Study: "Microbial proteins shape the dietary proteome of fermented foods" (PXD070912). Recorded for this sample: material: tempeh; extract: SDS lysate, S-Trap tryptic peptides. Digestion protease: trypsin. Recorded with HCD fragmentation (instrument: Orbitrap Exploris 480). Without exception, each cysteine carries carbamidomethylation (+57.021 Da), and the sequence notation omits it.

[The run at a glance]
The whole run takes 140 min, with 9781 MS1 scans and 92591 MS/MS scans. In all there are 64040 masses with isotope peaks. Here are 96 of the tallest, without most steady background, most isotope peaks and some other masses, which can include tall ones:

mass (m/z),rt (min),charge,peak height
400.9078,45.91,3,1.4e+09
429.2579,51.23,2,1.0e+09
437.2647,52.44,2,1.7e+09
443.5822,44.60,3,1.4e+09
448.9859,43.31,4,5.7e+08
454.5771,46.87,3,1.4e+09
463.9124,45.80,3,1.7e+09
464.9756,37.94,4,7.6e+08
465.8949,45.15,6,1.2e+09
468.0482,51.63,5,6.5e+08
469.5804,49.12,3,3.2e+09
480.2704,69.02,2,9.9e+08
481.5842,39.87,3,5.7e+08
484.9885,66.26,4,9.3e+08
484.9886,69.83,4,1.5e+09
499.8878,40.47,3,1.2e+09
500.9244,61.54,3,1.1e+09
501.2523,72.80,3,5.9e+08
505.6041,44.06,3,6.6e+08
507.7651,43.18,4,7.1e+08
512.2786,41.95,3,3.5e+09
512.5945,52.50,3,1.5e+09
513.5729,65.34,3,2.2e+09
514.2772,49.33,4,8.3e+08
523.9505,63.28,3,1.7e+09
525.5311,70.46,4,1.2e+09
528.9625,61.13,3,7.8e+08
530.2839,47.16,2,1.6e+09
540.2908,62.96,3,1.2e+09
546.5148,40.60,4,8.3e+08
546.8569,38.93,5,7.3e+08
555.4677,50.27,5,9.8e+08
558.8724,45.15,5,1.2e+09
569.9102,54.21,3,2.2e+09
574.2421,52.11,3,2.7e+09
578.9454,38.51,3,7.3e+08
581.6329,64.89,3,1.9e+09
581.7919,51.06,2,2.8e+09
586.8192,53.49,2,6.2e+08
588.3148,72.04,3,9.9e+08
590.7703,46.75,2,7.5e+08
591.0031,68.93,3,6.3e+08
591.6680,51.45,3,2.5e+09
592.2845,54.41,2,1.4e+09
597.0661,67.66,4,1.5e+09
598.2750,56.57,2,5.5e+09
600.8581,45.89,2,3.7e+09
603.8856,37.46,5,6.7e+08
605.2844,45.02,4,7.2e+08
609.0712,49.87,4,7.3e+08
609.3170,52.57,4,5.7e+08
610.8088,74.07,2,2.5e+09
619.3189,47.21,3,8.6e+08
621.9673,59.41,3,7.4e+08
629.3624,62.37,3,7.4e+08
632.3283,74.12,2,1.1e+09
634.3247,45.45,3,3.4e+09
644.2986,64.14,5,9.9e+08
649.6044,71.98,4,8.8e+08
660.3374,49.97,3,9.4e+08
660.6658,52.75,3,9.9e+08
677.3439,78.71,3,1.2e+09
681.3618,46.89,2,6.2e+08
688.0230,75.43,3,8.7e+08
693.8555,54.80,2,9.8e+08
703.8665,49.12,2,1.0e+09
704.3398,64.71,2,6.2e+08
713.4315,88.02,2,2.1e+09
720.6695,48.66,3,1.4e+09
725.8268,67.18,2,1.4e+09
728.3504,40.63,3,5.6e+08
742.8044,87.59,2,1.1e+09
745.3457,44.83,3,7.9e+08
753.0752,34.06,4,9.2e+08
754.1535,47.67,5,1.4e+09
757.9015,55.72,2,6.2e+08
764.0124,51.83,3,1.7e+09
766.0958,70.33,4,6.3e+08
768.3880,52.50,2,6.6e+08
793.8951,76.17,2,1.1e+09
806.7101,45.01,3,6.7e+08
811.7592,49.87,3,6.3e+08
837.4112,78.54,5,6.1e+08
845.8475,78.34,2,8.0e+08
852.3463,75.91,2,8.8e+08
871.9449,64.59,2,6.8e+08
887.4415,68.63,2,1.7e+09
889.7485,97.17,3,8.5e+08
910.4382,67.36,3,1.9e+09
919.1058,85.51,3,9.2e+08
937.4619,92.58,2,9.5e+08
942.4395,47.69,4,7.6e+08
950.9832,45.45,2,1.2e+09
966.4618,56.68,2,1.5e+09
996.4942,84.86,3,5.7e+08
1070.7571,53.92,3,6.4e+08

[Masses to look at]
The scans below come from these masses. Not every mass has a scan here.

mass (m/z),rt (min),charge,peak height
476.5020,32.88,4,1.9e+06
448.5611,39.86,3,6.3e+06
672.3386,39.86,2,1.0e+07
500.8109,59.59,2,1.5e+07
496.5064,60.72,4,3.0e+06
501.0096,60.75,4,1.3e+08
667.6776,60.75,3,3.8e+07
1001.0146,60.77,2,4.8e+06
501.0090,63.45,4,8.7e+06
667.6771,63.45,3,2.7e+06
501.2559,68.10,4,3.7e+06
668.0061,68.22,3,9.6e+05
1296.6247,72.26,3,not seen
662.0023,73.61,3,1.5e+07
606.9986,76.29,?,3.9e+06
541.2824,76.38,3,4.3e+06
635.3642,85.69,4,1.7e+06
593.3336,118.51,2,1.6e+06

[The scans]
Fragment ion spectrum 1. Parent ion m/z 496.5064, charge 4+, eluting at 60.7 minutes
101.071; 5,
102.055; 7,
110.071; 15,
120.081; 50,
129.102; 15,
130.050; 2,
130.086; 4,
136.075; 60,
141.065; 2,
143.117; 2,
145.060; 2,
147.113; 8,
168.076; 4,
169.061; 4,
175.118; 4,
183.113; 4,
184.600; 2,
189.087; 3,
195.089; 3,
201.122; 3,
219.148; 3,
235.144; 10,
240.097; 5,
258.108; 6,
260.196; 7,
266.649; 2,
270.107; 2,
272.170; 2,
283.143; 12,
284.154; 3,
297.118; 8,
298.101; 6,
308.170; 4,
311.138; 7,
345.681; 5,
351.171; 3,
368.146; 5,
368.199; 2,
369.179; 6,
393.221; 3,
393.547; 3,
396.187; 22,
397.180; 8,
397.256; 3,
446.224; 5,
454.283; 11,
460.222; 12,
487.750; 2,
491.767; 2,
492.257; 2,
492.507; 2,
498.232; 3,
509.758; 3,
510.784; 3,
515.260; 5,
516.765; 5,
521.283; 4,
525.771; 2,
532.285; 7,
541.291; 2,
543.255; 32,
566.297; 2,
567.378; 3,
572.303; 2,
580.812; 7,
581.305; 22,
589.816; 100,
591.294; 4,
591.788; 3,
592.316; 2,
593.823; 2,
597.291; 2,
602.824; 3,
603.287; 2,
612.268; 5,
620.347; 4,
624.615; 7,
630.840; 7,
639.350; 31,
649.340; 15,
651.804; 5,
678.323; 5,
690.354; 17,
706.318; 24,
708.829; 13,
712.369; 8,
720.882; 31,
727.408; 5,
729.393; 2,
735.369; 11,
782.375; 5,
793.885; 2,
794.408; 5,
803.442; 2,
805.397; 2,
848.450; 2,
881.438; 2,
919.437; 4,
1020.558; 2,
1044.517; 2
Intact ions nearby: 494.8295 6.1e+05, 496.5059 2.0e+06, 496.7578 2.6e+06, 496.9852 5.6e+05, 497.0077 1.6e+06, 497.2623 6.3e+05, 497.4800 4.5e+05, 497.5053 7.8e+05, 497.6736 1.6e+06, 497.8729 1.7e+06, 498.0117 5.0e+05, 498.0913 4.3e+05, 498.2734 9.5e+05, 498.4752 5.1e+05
Candidate: QGE[-18.0106]VFYVPRDENLGHLK, 0.80
Identified fragments:
101.071 a1
102.055 Imm-E
110.071 Imm-H
120.081 Imm-F
129.102 y1-H2O
130.086 y1-NH3
136.075 Imm-Y
147.113 y1
168.076 b2-H2O
169.061 b2-NH3
195.089 GH internal
260.196 y2
283.143 FY-CO internal
297.118 b3
308.170 LGH internal
311.138 FY internal
393.547 y10^3
396.187 b4
397.256 y3
498.232 PRDE internal
515.260 a5
532.285 y9-H2O^2
541.291 y9^2
543.255 b5
580.812 y10-H2O^2
581.305 y10-NH3^2
589.816 y10^2
612.268 PRDEN internal
630.840 y11-NH3^2
639.350 y11^2
651.804 b11^2
678.323 a6
706.318 b6
708.829 b12^2
712.369 y12-NH3^2
720.882 y12^2
793.885 b14^2

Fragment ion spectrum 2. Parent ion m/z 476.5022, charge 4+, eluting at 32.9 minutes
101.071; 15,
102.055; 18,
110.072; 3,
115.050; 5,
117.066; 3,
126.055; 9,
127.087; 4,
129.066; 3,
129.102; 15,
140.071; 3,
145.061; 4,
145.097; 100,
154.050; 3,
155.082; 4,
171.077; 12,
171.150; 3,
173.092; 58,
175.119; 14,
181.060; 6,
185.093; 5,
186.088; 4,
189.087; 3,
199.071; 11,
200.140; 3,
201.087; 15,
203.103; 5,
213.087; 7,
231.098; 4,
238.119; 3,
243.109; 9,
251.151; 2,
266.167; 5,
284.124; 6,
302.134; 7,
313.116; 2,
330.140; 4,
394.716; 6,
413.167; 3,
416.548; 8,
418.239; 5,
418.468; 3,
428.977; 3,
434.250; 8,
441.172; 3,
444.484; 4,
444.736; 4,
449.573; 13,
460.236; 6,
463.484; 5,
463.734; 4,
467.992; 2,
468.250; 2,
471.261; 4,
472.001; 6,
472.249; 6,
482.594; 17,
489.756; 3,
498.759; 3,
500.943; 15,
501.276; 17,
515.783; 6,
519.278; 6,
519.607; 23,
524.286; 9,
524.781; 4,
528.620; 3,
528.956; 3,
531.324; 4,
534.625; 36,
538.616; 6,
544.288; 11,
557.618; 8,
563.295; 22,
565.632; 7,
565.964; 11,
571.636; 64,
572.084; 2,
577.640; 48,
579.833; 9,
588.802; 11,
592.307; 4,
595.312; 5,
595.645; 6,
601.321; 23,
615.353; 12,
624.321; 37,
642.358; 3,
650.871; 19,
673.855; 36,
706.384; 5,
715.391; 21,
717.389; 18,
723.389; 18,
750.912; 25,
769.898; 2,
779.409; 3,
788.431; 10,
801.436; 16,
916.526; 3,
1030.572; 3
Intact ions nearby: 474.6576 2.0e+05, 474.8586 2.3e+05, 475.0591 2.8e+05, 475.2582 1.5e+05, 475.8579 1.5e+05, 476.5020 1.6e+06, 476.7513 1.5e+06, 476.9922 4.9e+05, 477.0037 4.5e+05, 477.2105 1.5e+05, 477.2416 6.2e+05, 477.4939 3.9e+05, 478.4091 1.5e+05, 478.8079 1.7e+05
Candidate: TAETAEAAKNKAGEIKDR, 0.99
Identified fragments:
101.071 AG-CO internal
102.055 Imm-E
129.066 AG internal
145.097 a2
155.082 b2-H2O
173.092 b2
175.119 y1
200.140 AK internal
201.087 AE internal
203.103 ET-CO internal
213.087 ET-H2O internal
231.098 ET internal
266.167 y4^2
284.124 b3-H2O
302.134 b3
394.716 y7^2
418.239 y3
434.250 y12^3
472.001 parent-H2O^4
472.249 parent-NH3^4
500.943 y14^3
501.276 y14^3 M+1
515.783 y9^2
531.324 y4
534.625 y15^3
538.616 b16^3
577.640 y16^3
579.833 y10^2
601.321 y17^3
615.353 y11^2
642.358 y5-H2O
650.871 y12^2
706.384 y13-H2O^2
715.391 y13^2
717.389 y6
750.912 y14^2
788.431 y7
801.436 y15^2
916.526 y8
1030.572 y9

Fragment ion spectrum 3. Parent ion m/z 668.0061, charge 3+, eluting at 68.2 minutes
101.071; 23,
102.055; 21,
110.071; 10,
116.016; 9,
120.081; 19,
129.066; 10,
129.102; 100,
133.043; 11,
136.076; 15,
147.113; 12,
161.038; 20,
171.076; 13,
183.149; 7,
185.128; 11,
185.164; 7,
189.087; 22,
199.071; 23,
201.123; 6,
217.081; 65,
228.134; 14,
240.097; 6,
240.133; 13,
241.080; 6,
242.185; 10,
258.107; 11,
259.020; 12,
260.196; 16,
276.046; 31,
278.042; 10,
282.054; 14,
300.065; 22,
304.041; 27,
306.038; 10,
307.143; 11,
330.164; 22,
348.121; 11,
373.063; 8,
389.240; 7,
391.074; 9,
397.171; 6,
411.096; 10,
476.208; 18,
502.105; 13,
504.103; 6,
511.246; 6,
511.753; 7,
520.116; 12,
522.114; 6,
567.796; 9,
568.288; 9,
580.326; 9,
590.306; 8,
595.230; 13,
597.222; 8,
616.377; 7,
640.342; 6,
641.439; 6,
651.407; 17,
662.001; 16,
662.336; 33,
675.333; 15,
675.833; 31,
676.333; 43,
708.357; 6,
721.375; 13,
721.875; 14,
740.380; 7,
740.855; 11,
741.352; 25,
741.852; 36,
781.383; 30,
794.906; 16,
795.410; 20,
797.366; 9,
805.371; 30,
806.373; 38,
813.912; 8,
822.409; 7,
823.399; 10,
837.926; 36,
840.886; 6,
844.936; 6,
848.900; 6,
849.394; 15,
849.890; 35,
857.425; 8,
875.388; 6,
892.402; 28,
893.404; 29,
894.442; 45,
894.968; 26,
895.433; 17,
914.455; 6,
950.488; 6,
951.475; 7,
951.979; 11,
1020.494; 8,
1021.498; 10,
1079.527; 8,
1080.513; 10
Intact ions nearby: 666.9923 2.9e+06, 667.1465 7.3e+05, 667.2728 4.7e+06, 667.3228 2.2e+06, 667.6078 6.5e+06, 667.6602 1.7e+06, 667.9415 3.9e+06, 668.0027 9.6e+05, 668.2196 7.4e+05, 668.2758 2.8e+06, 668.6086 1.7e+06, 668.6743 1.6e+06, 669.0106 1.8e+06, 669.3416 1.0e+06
Candidate: QGEVFYVPRDEN[+0.9840]LGHLK, 0.45
Identified fragments:
101.071 a1
102.055 Imm-E
110.071 Imm-H
120.081 Imm-F
129.102 y1-H2O
136.076 Imm-Y
147.113 y1
242.185 y2-H2O
260.196 y2
397.171 b4-NH3
590.306 y10^2
662.001 parent-H2O^3
662.336 parent-NH3^3
721.375 y12^2
721.875 y12^2 M+1
794.906 y13^2
795.410 y13^2 M+1
806.373 b7-NH3
823.399 b7

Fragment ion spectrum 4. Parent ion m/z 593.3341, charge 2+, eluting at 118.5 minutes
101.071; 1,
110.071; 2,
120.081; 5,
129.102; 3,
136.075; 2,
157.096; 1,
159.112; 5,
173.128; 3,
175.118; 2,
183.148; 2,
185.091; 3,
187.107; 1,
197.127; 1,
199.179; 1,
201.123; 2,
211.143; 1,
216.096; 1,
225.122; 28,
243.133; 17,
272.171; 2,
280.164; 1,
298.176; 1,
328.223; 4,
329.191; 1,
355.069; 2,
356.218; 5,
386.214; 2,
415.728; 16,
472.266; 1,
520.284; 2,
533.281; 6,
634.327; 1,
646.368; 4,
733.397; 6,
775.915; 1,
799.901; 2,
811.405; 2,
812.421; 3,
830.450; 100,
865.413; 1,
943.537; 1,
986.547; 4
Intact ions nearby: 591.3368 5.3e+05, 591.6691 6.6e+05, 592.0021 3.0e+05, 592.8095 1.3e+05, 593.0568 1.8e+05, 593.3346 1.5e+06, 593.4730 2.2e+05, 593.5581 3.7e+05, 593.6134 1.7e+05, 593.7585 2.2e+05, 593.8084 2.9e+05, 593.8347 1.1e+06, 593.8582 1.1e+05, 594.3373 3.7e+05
Candidate: [+42.0106]-SLIPSIFGGPR, 0.99
Identified fragments:
120.081 Imm-F
157.096 PS-CO internal
173.128 SI-CO internal
175.118 y1
183.148 IP-CO internal
185.091 PS internal
201.123 SI internal
211.143 IP internal
225.122 b2-H2O
243.133 b2
272.171 y2
280.164 IPS-H2O internal
298.176 IPS internal
328.223 a3
329.191 y3
356.218 b3
386.214 y4
415.728 y8^2
472.266 y9^2
533.281 y5
646.368 y6
733.397 y7
830.450 y8
943.537 y9

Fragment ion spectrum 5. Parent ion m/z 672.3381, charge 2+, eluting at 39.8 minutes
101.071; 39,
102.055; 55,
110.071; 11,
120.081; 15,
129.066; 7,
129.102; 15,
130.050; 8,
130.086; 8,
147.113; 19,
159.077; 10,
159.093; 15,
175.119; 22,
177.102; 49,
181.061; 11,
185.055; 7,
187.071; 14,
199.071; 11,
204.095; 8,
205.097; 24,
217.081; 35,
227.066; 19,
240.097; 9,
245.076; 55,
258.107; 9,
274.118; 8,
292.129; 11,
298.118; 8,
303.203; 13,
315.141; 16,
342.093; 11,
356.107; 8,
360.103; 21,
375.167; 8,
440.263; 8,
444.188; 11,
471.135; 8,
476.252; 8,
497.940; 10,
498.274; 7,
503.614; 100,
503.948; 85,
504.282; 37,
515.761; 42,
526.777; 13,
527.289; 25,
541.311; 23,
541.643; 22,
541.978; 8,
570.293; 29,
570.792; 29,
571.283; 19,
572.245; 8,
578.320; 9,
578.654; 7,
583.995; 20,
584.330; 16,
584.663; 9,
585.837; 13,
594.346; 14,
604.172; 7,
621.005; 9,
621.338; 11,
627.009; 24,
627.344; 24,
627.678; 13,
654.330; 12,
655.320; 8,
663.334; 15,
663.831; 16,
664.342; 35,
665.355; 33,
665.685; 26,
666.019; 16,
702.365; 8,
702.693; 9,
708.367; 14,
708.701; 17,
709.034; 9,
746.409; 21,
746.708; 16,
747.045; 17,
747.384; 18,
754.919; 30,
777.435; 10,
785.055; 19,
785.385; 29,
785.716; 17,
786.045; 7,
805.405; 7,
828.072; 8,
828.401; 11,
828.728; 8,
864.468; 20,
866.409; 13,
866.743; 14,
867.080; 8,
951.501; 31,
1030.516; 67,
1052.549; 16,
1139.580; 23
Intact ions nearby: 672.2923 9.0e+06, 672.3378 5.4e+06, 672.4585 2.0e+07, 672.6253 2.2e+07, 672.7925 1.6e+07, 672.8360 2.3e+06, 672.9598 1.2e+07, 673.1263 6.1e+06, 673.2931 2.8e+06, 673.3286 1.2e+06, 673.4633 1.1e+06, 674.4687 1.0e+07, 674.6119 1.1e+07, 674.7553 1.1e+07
Candidate: GFSTSSLHSHGVK, 0.99
Identified fragments:
110.071 Imm-H
120.081 Imm-F
129.102 y1-H2O
130.086 y1-NH3
147.113 y1
177.102 a2
205.097 b2
274.118 b3-H2O
292.129 b3
303.203 y3
375.167 b4-H2O
440.263 y4
476.252 y9^2
526.777 y10^2
527.289 y5
570.293 y11^2
570.792 y11^2 M+1
663.334 parent-H2O^2
663.831 parent-H2O^2 M+1
777.435 y7
864.468 y8
951.501 y9
1052.549 y10
1139.580 y11

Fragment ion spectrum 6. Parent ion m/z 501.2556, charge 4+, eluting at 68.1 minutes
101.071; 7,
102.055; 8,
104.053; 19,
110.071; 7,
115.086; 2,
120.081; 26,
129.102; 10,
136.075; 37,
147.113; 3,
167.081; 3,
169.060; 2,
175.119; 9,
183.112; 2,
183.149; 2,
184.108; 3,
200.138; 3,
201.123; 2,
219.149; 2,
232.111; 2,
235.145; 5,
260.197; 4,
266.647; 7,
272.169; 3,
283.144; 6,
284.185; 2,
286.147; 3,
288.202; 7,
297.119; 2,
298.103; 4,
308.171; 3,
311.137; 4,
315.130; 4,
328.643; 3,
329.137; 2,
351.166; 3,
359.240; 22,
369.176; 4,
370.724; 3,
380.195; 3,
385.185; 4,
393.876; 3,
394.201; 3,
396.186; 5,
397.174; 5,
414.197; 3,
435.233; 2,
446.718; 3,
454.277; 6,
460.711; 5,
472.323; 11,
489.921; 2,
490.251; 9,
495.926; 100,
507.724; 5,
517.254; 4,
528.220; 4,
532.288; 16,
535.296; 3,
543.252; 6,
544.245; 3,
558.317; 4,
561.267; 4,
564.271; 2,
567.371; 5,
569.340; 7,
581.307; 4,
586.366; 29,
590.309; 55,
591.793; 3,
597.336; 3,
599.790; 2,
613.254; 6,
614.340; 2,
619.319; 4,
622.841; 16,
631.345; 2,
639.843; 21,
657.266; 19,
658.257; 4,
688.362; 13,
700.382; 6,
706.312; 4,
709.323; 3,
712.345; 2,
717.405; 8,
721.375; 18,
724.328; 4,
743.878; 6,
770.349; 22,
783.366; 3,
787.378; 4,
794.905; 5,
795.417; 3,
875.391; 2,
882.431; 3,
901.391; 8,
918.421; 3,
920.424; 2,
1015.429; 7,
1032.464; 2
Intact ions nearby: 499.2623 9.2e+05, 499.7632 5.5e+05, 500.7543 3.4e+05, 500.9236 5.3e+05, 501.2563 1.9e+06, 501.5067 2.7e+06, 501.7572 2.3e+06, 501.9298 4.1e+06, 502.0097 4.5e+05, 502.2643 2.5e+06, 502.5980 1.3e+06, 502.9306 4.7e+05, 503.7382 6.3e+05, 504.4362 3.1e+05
Candidate: QGEVFYVPRDEN[+0.9840]LGHLK, 0.90
Identified fragments:
101.071 a1
102.055 Imm-E
110.071 Imm-H
120.081 Imm-F
129.102 y1-H2O
136.075 Imm-Y
147.113 y1
169.060 b2-NH3
260.197 y2
284.185 y5^2
297.119 b3-H2O
298.103 b3-NH3
308.171 LGH internal
315.130 b3
393.876 y10^3
396.186 b4-H2O
397.174 b4-NH3
414.197 b4
454.277 y4
543.252 b5-H2O
544.245 b5-NH3
561.267 b5
581.307 y10-H2O^2
590.309 y10^2
613.254 PRDEN[+0.9840] internal
639.843 y11^2
706.312 b6-H2O
709.323 b12-H2O^2
721.375 y12^2
724.328 b6
794.905 y13^2

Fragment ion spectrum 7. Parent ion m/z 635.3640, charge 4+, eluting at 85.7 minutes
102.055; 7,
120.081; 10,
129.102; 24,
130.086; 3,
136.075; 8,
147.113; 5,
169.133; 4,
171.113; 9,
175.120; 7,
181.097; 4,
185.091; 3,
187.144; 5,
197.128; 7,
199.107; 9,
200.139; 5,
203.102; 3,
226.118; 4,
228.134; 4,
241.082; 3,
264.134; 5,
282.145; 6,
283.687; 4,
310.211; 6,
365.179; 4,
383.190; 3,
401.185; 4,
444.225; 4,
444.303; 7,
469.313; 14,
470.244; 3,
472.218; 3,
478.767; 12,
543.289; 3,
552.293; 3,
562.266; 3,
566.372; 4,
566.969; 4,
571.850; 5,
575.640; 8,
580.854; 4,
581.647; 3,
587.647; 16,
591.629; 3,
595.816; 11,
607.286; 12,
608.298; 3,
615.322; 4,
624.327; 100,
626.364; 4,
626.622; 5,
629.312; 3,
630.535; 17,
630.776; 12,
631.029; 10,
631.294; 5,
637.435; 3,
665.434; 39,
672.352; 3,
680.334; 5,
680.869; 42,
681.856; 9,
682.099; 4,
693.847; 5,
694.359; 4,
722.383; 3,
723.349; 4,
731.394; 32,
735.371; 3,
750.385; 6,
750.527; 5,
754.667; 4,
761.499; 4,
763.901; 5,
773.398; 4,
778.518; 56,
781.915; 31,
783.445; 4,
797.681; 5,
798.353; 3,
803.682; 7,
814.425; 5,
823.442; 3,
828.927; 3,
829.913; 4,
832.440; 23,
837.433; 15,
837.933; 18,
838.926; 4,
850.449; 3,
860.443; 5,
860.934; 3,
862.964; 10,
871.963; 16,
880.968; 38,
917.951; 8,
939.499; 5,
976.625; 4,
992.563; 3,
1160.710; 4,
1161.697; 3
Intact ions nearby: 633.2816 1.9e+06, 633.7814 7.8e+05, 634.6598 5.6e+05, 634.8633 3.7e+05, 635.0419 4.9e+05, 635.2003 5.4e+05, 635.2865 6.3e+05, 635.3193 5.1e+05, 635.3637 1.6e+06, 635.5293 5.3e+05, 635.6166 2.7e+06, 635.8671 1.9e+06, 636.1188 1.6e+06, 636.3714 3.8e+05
Candidate: KLNLPVLPTTTIGSFPQTADLRR, 0.99
Identified fragments:
120.081 Imm-F
169.133 PV-CO internal
171.113 IG internal
175.120 y1
181.097 PT-H2O internal
185.091 TT-H2O internal
197.128 PV internal
199.107 PT internal
200.139 LN-CO internal
203.102 TT internal
226.118 PQ internal
228.134 LN internal
283.687 b5^2
310.211 LPV internal
444.303 y3
469.313 b4
478.767 y8^2
580.854 b11-H2O^2
587.647 y16^3
595.816 y10^2
615.322 y11-H2O^2
624.327 y11^2
637.435 a6
665.434 b6
672.352 y12-NH3^2
680.869 y12^2
722.383 y13-H2O^2
731.394 y13^2
750.527 a7
773.398 y14-NH3^2
778.518 b7
781.915 y14^2
783.445 b15-NH3^2
823.442 y15-H2O^2
832.440 y15^2
871.963 y16-H2O^2
880.968 y16^2
939.499 y8-NH3
976.625 b9
1160.710 b11-H2O
1161.697 b11-NH3

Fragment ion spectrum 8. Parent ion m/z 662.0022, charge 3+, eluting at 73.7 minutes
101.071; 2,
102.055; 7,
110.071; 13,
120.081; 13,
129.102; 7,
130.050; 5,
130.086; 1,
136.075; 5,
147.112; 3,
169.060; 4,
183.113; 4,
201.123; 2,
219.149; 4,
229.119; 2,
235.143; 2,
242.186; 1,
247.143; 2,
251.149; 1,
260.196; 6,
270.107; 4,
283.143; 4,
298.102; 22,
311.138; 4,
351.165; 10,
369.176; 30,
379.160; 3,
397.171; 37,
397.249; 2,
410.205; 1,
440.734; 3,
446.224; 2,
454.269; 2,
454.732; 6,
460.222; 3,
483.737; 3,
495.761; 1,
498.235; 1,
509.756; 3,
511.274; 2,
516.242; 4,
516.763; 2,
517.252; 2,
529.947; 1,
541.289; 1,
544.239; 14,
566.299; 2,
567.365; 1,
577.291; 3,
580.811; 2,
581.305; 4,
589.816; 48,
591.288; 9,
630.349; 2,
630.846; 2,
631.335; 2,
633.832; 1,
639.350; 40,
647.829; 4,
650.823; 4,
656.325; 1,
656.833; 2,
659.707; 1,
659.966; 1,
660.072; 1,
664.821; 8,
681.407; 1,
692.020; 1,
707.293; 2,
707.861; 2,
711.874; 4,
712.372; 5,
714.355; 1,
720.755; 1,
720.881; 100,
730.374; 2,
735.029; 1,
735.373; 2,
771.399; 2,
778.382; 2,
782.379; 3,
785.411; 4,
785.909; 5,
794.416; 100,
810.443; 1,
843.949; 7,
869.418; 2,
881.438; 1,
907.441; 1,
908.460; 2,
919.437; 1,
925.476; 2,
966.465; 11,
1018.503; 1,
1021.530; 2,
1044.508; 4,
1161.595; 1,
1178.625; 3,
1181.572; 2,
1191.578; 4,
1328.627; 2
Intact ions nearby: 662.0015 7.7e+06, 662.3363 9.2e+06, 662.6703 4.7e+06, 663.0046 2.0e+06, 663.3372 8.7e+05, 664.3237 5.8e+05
Candidate: [-17.0265]-QGEVFYVPRDENLGHLK, 0.99
Identified fragments:
101.071 Imm-Q
102.055 Imm-E
110.071 Imm-H
120.081 Imm-F
129.102 y1-H2O
130.086 y1-NH3
136.075 Imm-Y
147.112 y1
169.060 b2
201.123 EV-CO internal
219.149 VF-CO internal
229.119 EV internal
242.186 y2-H2O
247.143 VF internal
251.149 HL internal
260.196 y2
270.107 a3
283.143 FY-CO internal
298.102 b3
311.138 FY internal
369.176 a4
379.160 b4-H2O
397.171 b4
410.205 VFY internal
516.242 a5
541.289 y9^2
544.239 b5
567.365 y5
580.811 y10-H2O^2
581.305 y10-NH3^2
589.816 y10^2
630.349 y11-H2O^2
630.846 y11-H2O^2 M+1
639.350 y11^2
656.325 parent-NH3^3
681.407 y6
711.874 y12-H2O^2
712.372 y12-NH3^2
720.881 y12^2
785.411 y13-H2O^2
785.909 y13-NH3^2
794.416 y13^2
810.443 y7
843.949 y14^2
919.437 b16^2
925.476 y8
1161.595 y10-NH3
1178.625 y10

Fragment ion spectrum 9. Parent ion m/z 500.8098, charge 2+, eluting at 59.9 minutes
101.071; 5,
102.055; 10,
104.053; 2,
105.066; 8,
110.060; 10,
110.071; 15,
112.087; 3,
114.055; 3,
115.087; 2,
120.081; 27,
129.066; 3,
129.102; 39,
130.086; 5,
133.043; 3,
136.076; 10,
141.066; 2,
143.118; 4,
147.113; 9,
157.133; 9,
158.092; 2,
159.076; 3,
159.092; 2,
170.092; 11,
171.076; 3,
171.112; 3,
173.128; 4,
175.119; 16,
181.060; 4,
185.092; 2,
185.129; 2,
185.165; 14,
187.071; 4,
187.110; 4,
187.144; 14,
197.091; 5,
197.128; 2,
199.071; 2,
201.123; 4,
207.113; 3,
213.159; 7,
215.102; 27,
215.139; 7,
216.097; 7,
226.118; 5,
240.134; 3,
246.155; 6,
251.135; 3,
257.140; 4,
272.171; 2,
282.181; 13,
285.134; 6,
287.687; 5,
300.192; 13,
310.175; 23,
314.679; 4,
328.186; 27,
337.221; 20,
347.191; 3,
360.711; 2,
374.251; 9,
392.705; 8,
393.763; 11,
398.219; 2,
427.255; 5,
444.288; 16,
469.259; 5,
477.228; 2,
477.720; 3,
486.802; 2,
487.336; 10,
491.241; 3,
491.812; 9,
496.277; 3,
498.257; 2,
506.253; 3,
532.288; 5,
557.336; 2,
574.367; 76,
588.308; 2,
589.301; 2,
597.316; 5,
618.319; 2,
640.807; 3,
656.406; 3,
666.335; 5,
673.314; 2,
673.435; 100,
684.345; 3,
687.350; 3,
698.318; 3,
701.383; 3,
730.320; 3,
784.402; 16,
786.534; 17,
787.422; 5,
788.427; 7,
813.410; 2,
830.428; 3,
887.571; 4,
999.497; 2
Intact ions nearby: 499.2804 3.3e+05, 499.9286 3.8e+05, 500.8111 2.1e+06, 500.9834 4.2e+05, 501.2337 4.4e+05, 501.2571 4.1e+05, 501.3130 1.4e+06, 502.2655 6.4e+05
Candidate: [+42.0106]-ATIVSIKAR, 0.99
Identified fragments:
112.087 Imm-R-NH3
114.055 b1
158.092 y1-NH3
173.128 SI-CO internal
175.119 y1
185.165 IV-CO internal
187.110 a2
187.144 TI-CO internal
197.091 b2-H2O
197.128 TI-H2O internal
201.123 SI internal
213.159 IV internal
215.102 b2
215.139 TI internal
246.155 y2
287.687 y5^2
300.192 a3
310.175 b3-H2O
328.186 b3
337.221 y6^2
374.251 y3
393.763 y7^2
427.255 b4
444.288 y8^2
487.336 y4
496.277 b5-H2O
557.336 y5-NH3
574.367 y5
656.406 y6-NH3
673.435 y6
887.571 y8

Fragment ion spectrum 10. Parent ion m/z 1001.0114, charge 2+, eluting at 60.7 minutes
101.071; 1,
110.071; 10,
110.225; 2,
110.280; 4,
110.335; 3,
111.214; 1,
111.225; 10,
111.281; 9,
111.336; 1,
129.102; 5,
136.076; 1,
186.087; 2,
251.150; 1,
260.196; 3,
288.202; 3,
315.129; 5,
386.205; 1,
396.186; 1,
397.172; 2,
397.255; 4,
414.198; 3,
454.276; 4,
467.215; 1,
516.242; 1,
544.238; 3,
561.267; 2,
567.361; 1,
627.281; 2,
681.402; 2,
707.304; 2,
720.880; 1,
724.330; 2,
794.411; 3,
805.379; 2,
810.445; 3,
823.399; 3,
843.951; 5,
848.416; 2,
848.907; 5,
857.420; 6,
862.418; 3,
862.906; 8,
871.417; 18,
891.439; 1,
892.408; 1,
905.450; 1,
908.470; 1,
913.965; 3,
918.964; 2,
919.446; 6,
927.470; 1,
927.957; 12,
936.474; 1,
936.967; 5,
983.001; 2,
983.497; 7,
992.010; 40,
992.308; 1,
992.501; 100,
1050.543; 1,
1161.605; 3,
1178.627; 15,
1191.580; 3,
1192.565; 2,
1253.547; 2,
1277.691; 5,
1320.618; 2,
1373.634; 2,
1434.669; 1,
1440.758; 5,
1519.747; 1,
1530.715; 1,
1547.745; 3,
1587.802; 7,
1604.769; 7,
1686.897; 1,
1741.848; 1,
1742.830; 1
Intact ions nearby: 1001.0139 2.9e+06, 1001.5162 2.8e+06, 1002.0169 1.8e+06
Compared with scan 6, the neutral mass is about 0.99 Da lighter. The peaks in common include scan 6's b3, b4, b5, b6, y2 and y4. Moved by the same mass, divided by the ion's charge: scan 6's y12^2 to 720.880, y13^2 to 794.411.
Candidate: QGEVFYVPRDENLGHLK, 0.99
Identified fragments:
101.071 a1
110.071 Imm-H
129.102 y1-H2O
136.076 Imm-Y
186.087 b2
251.150 HL internal
260.196 y2
315.129 b3
386.205 a4
396.186 b4-H2O
397.172 b4-NH3
397.255 y3
414.198 b4
454.276 y4
544.238 b5-NH3
561.267 b5
567.361 y5
681.402 y6
707.304 b6-NH3
720.880 y12^2
724.330 b6
794.411 y13^2
805.379 b7-H2O
810.445 y7
823.399 b7
843.951 y14^2
862.418 b15-H2O^2
862.906 b15-NH3^2
871.417 b15^2
908.470 y15^2
919.446 b16-NH3^2
927.957 b16^2
992.010 parent-H2O^2
992.501 parent-NH3^2
1161.605 y10-NH3
1178.627 y10
1191.580 b10
1277.691 y11
1320.618 b11
1434.669 b12
1440.758 y12
1519.747 a13
1530.715 b13-NH3
1547.745 b13
1604.769 b14
1686.897 y14

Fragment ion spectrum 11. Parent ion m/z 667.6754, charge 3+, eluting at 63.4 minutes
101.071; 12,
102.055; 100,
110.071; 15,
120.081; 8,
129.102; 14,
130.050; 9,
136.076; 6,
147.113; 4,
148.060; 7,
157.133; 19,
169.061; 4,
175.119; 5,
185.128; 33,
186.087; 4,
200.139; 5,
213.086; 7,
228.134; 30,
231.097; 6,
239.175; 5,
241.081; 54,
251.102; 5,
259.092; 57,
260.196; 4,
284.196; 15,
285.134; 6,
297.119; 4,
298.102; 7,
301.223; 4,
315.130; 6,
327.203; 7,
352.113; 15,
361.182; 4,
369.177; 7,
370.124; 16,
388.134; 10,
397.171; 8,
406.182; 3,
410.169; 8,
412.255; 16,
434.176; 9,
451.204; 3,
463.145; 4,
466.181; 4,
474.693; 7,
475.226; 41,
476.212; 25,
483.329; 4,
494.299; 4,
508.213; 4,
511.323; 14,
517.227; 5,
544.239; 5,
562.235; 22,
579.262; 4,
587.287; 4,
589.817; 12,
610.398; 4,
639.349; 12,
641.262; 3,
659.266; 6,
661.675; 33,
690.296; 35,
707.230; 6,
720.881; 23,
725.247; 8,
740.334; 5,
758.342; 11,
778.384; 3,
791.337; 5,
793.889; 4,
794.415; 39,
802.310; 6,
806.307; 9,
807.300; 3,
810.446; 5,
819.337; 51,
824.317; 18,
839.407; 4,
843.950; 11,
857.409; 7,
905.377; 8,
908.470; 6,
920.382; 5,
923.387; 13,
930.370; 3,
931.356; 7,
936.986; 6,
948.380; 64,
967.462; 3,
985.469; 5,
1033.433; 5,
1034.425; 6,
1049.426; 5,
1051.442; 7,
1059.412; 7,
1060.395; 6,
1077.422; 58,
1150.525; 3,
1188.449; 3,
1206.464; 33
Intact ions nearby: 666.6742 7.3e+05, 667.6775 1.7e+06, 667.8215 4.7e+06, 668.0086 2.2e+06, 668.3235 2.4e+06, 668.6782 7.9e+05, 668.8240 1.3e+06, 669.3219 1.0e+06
The same neutral mass as scan 10, in a different charge state, but 3 min later. Shared peaks include scan 10's b2, b3, y2, y7, y12^2, y13^2, y14^2 and y15^2.
Candidate: QGEVFYVPRDENLGHLK, 0.99
Identified fragments:
101.071 a1
102.055 Imm-E
110.071 Imm-H
120.081 Imm-F
129.102 y1-H2O
136.076 Imm-Y
147.113 y1
169.061 b2-NH3
186.087 b2
260.196 y2
297.119 b3-H2O
298.102 b3-NH3
315.130 b3
397.171 b4-NH3
544.239 b5-NH3
587.287 b10-H2O^2
589.817 y10^2
639.349 y11^2
661.675 parent-H2O^3
720.881 y12^2
793.889 b14-H2O^2
794.415 y13^2
810.446 y7
843.950 y14^2
908.470 y15^2
936.986 y16^2

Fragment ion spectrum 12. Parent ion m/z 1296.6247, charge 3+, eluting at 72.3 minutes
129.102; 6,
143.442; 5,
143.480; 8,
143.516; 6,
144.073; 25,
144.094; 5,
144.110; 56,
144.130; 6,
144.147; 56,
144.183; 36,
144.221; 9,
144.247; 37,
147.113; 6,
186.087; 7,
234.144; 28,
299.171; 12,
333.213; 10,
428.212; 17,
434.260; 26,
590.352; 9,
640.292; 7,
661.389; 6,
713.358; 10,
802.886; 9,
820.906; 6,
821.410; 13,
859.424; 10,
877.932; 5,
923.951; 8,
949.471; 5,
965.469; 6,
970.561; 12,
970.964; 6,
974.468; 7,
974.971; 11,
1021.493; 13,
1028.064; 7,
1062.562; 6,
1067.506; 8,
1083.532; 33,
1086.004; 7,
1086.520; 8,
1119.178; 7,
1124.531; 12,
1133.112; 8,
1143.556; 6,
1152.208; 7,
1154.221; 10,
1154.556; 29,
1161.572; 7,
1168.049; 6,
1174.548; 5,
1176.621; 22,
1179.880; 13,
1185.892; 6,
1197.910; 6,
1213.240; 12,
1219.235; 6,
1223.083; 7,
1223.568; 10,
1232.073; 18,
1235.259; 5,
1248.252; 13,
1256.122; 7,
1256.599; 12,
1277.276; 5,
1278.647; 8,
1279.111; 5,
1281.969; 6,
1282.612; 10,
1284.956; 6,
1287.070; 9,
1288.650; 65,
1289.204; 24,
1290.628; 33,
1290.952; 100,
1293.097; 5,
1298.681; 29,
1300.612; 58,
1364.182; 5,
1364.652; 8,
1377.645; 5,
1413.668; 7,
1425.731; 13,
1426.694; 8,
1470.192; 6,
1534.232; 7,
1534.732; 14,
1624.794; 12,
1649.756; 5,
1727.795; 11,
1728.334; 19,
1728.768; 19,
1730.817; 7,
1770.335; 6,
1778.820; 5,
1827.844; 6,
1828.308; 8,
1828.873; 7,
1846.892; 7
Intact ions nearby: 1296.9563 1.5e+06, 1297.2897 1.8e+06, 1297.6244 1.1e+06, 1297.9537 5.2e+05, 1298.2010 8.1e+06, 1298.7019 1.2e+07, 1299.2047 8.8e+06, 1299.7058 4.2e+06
Candidate: no peptide assigned

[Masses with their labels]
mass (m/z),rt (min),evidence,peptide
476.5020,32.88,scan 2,TAETAEAAKNKAGEIKDR
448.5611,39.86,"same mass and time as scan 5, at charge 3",GFSTSSLHSHGVK
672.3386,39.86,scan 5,GFSTSSLHSHGVK
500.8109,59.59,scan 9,[+42.0106]-ATIVSIKAR
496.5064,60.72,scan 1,QGE[-18.0106]VFYVPRDENLGHLK (uncertain)
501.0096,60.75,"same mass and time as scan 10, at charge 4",QGEVFYVPRDENLGHLK
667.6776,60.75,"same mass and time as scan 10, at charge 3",QGEVFYVPRDENLGHLK
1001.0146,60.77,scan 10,QGEVFYVPRDENLGHLK
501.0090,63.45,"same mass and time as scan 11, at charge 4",QGEVFYVPRDENLGHLK
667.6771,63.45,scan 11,QGEVFYVPRDENLGHLK
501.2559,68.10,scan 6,QGEVFYVPRDEN[+0.9840]LGHLK
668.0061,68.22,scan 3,QGEVFYVPRDEN[+0.9840]LGHLK (only a guess)
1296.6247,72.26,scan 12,unknown
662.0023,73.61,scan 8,[-17.0265]-QGEVFYVPRDENLGHLK
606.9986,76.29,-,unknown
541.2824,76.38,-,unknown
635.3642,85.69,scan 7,KLNLPVLPTTTIGSFPQTADLRR
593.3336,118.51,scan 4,[+42.0106]-SLIPSIFGGPR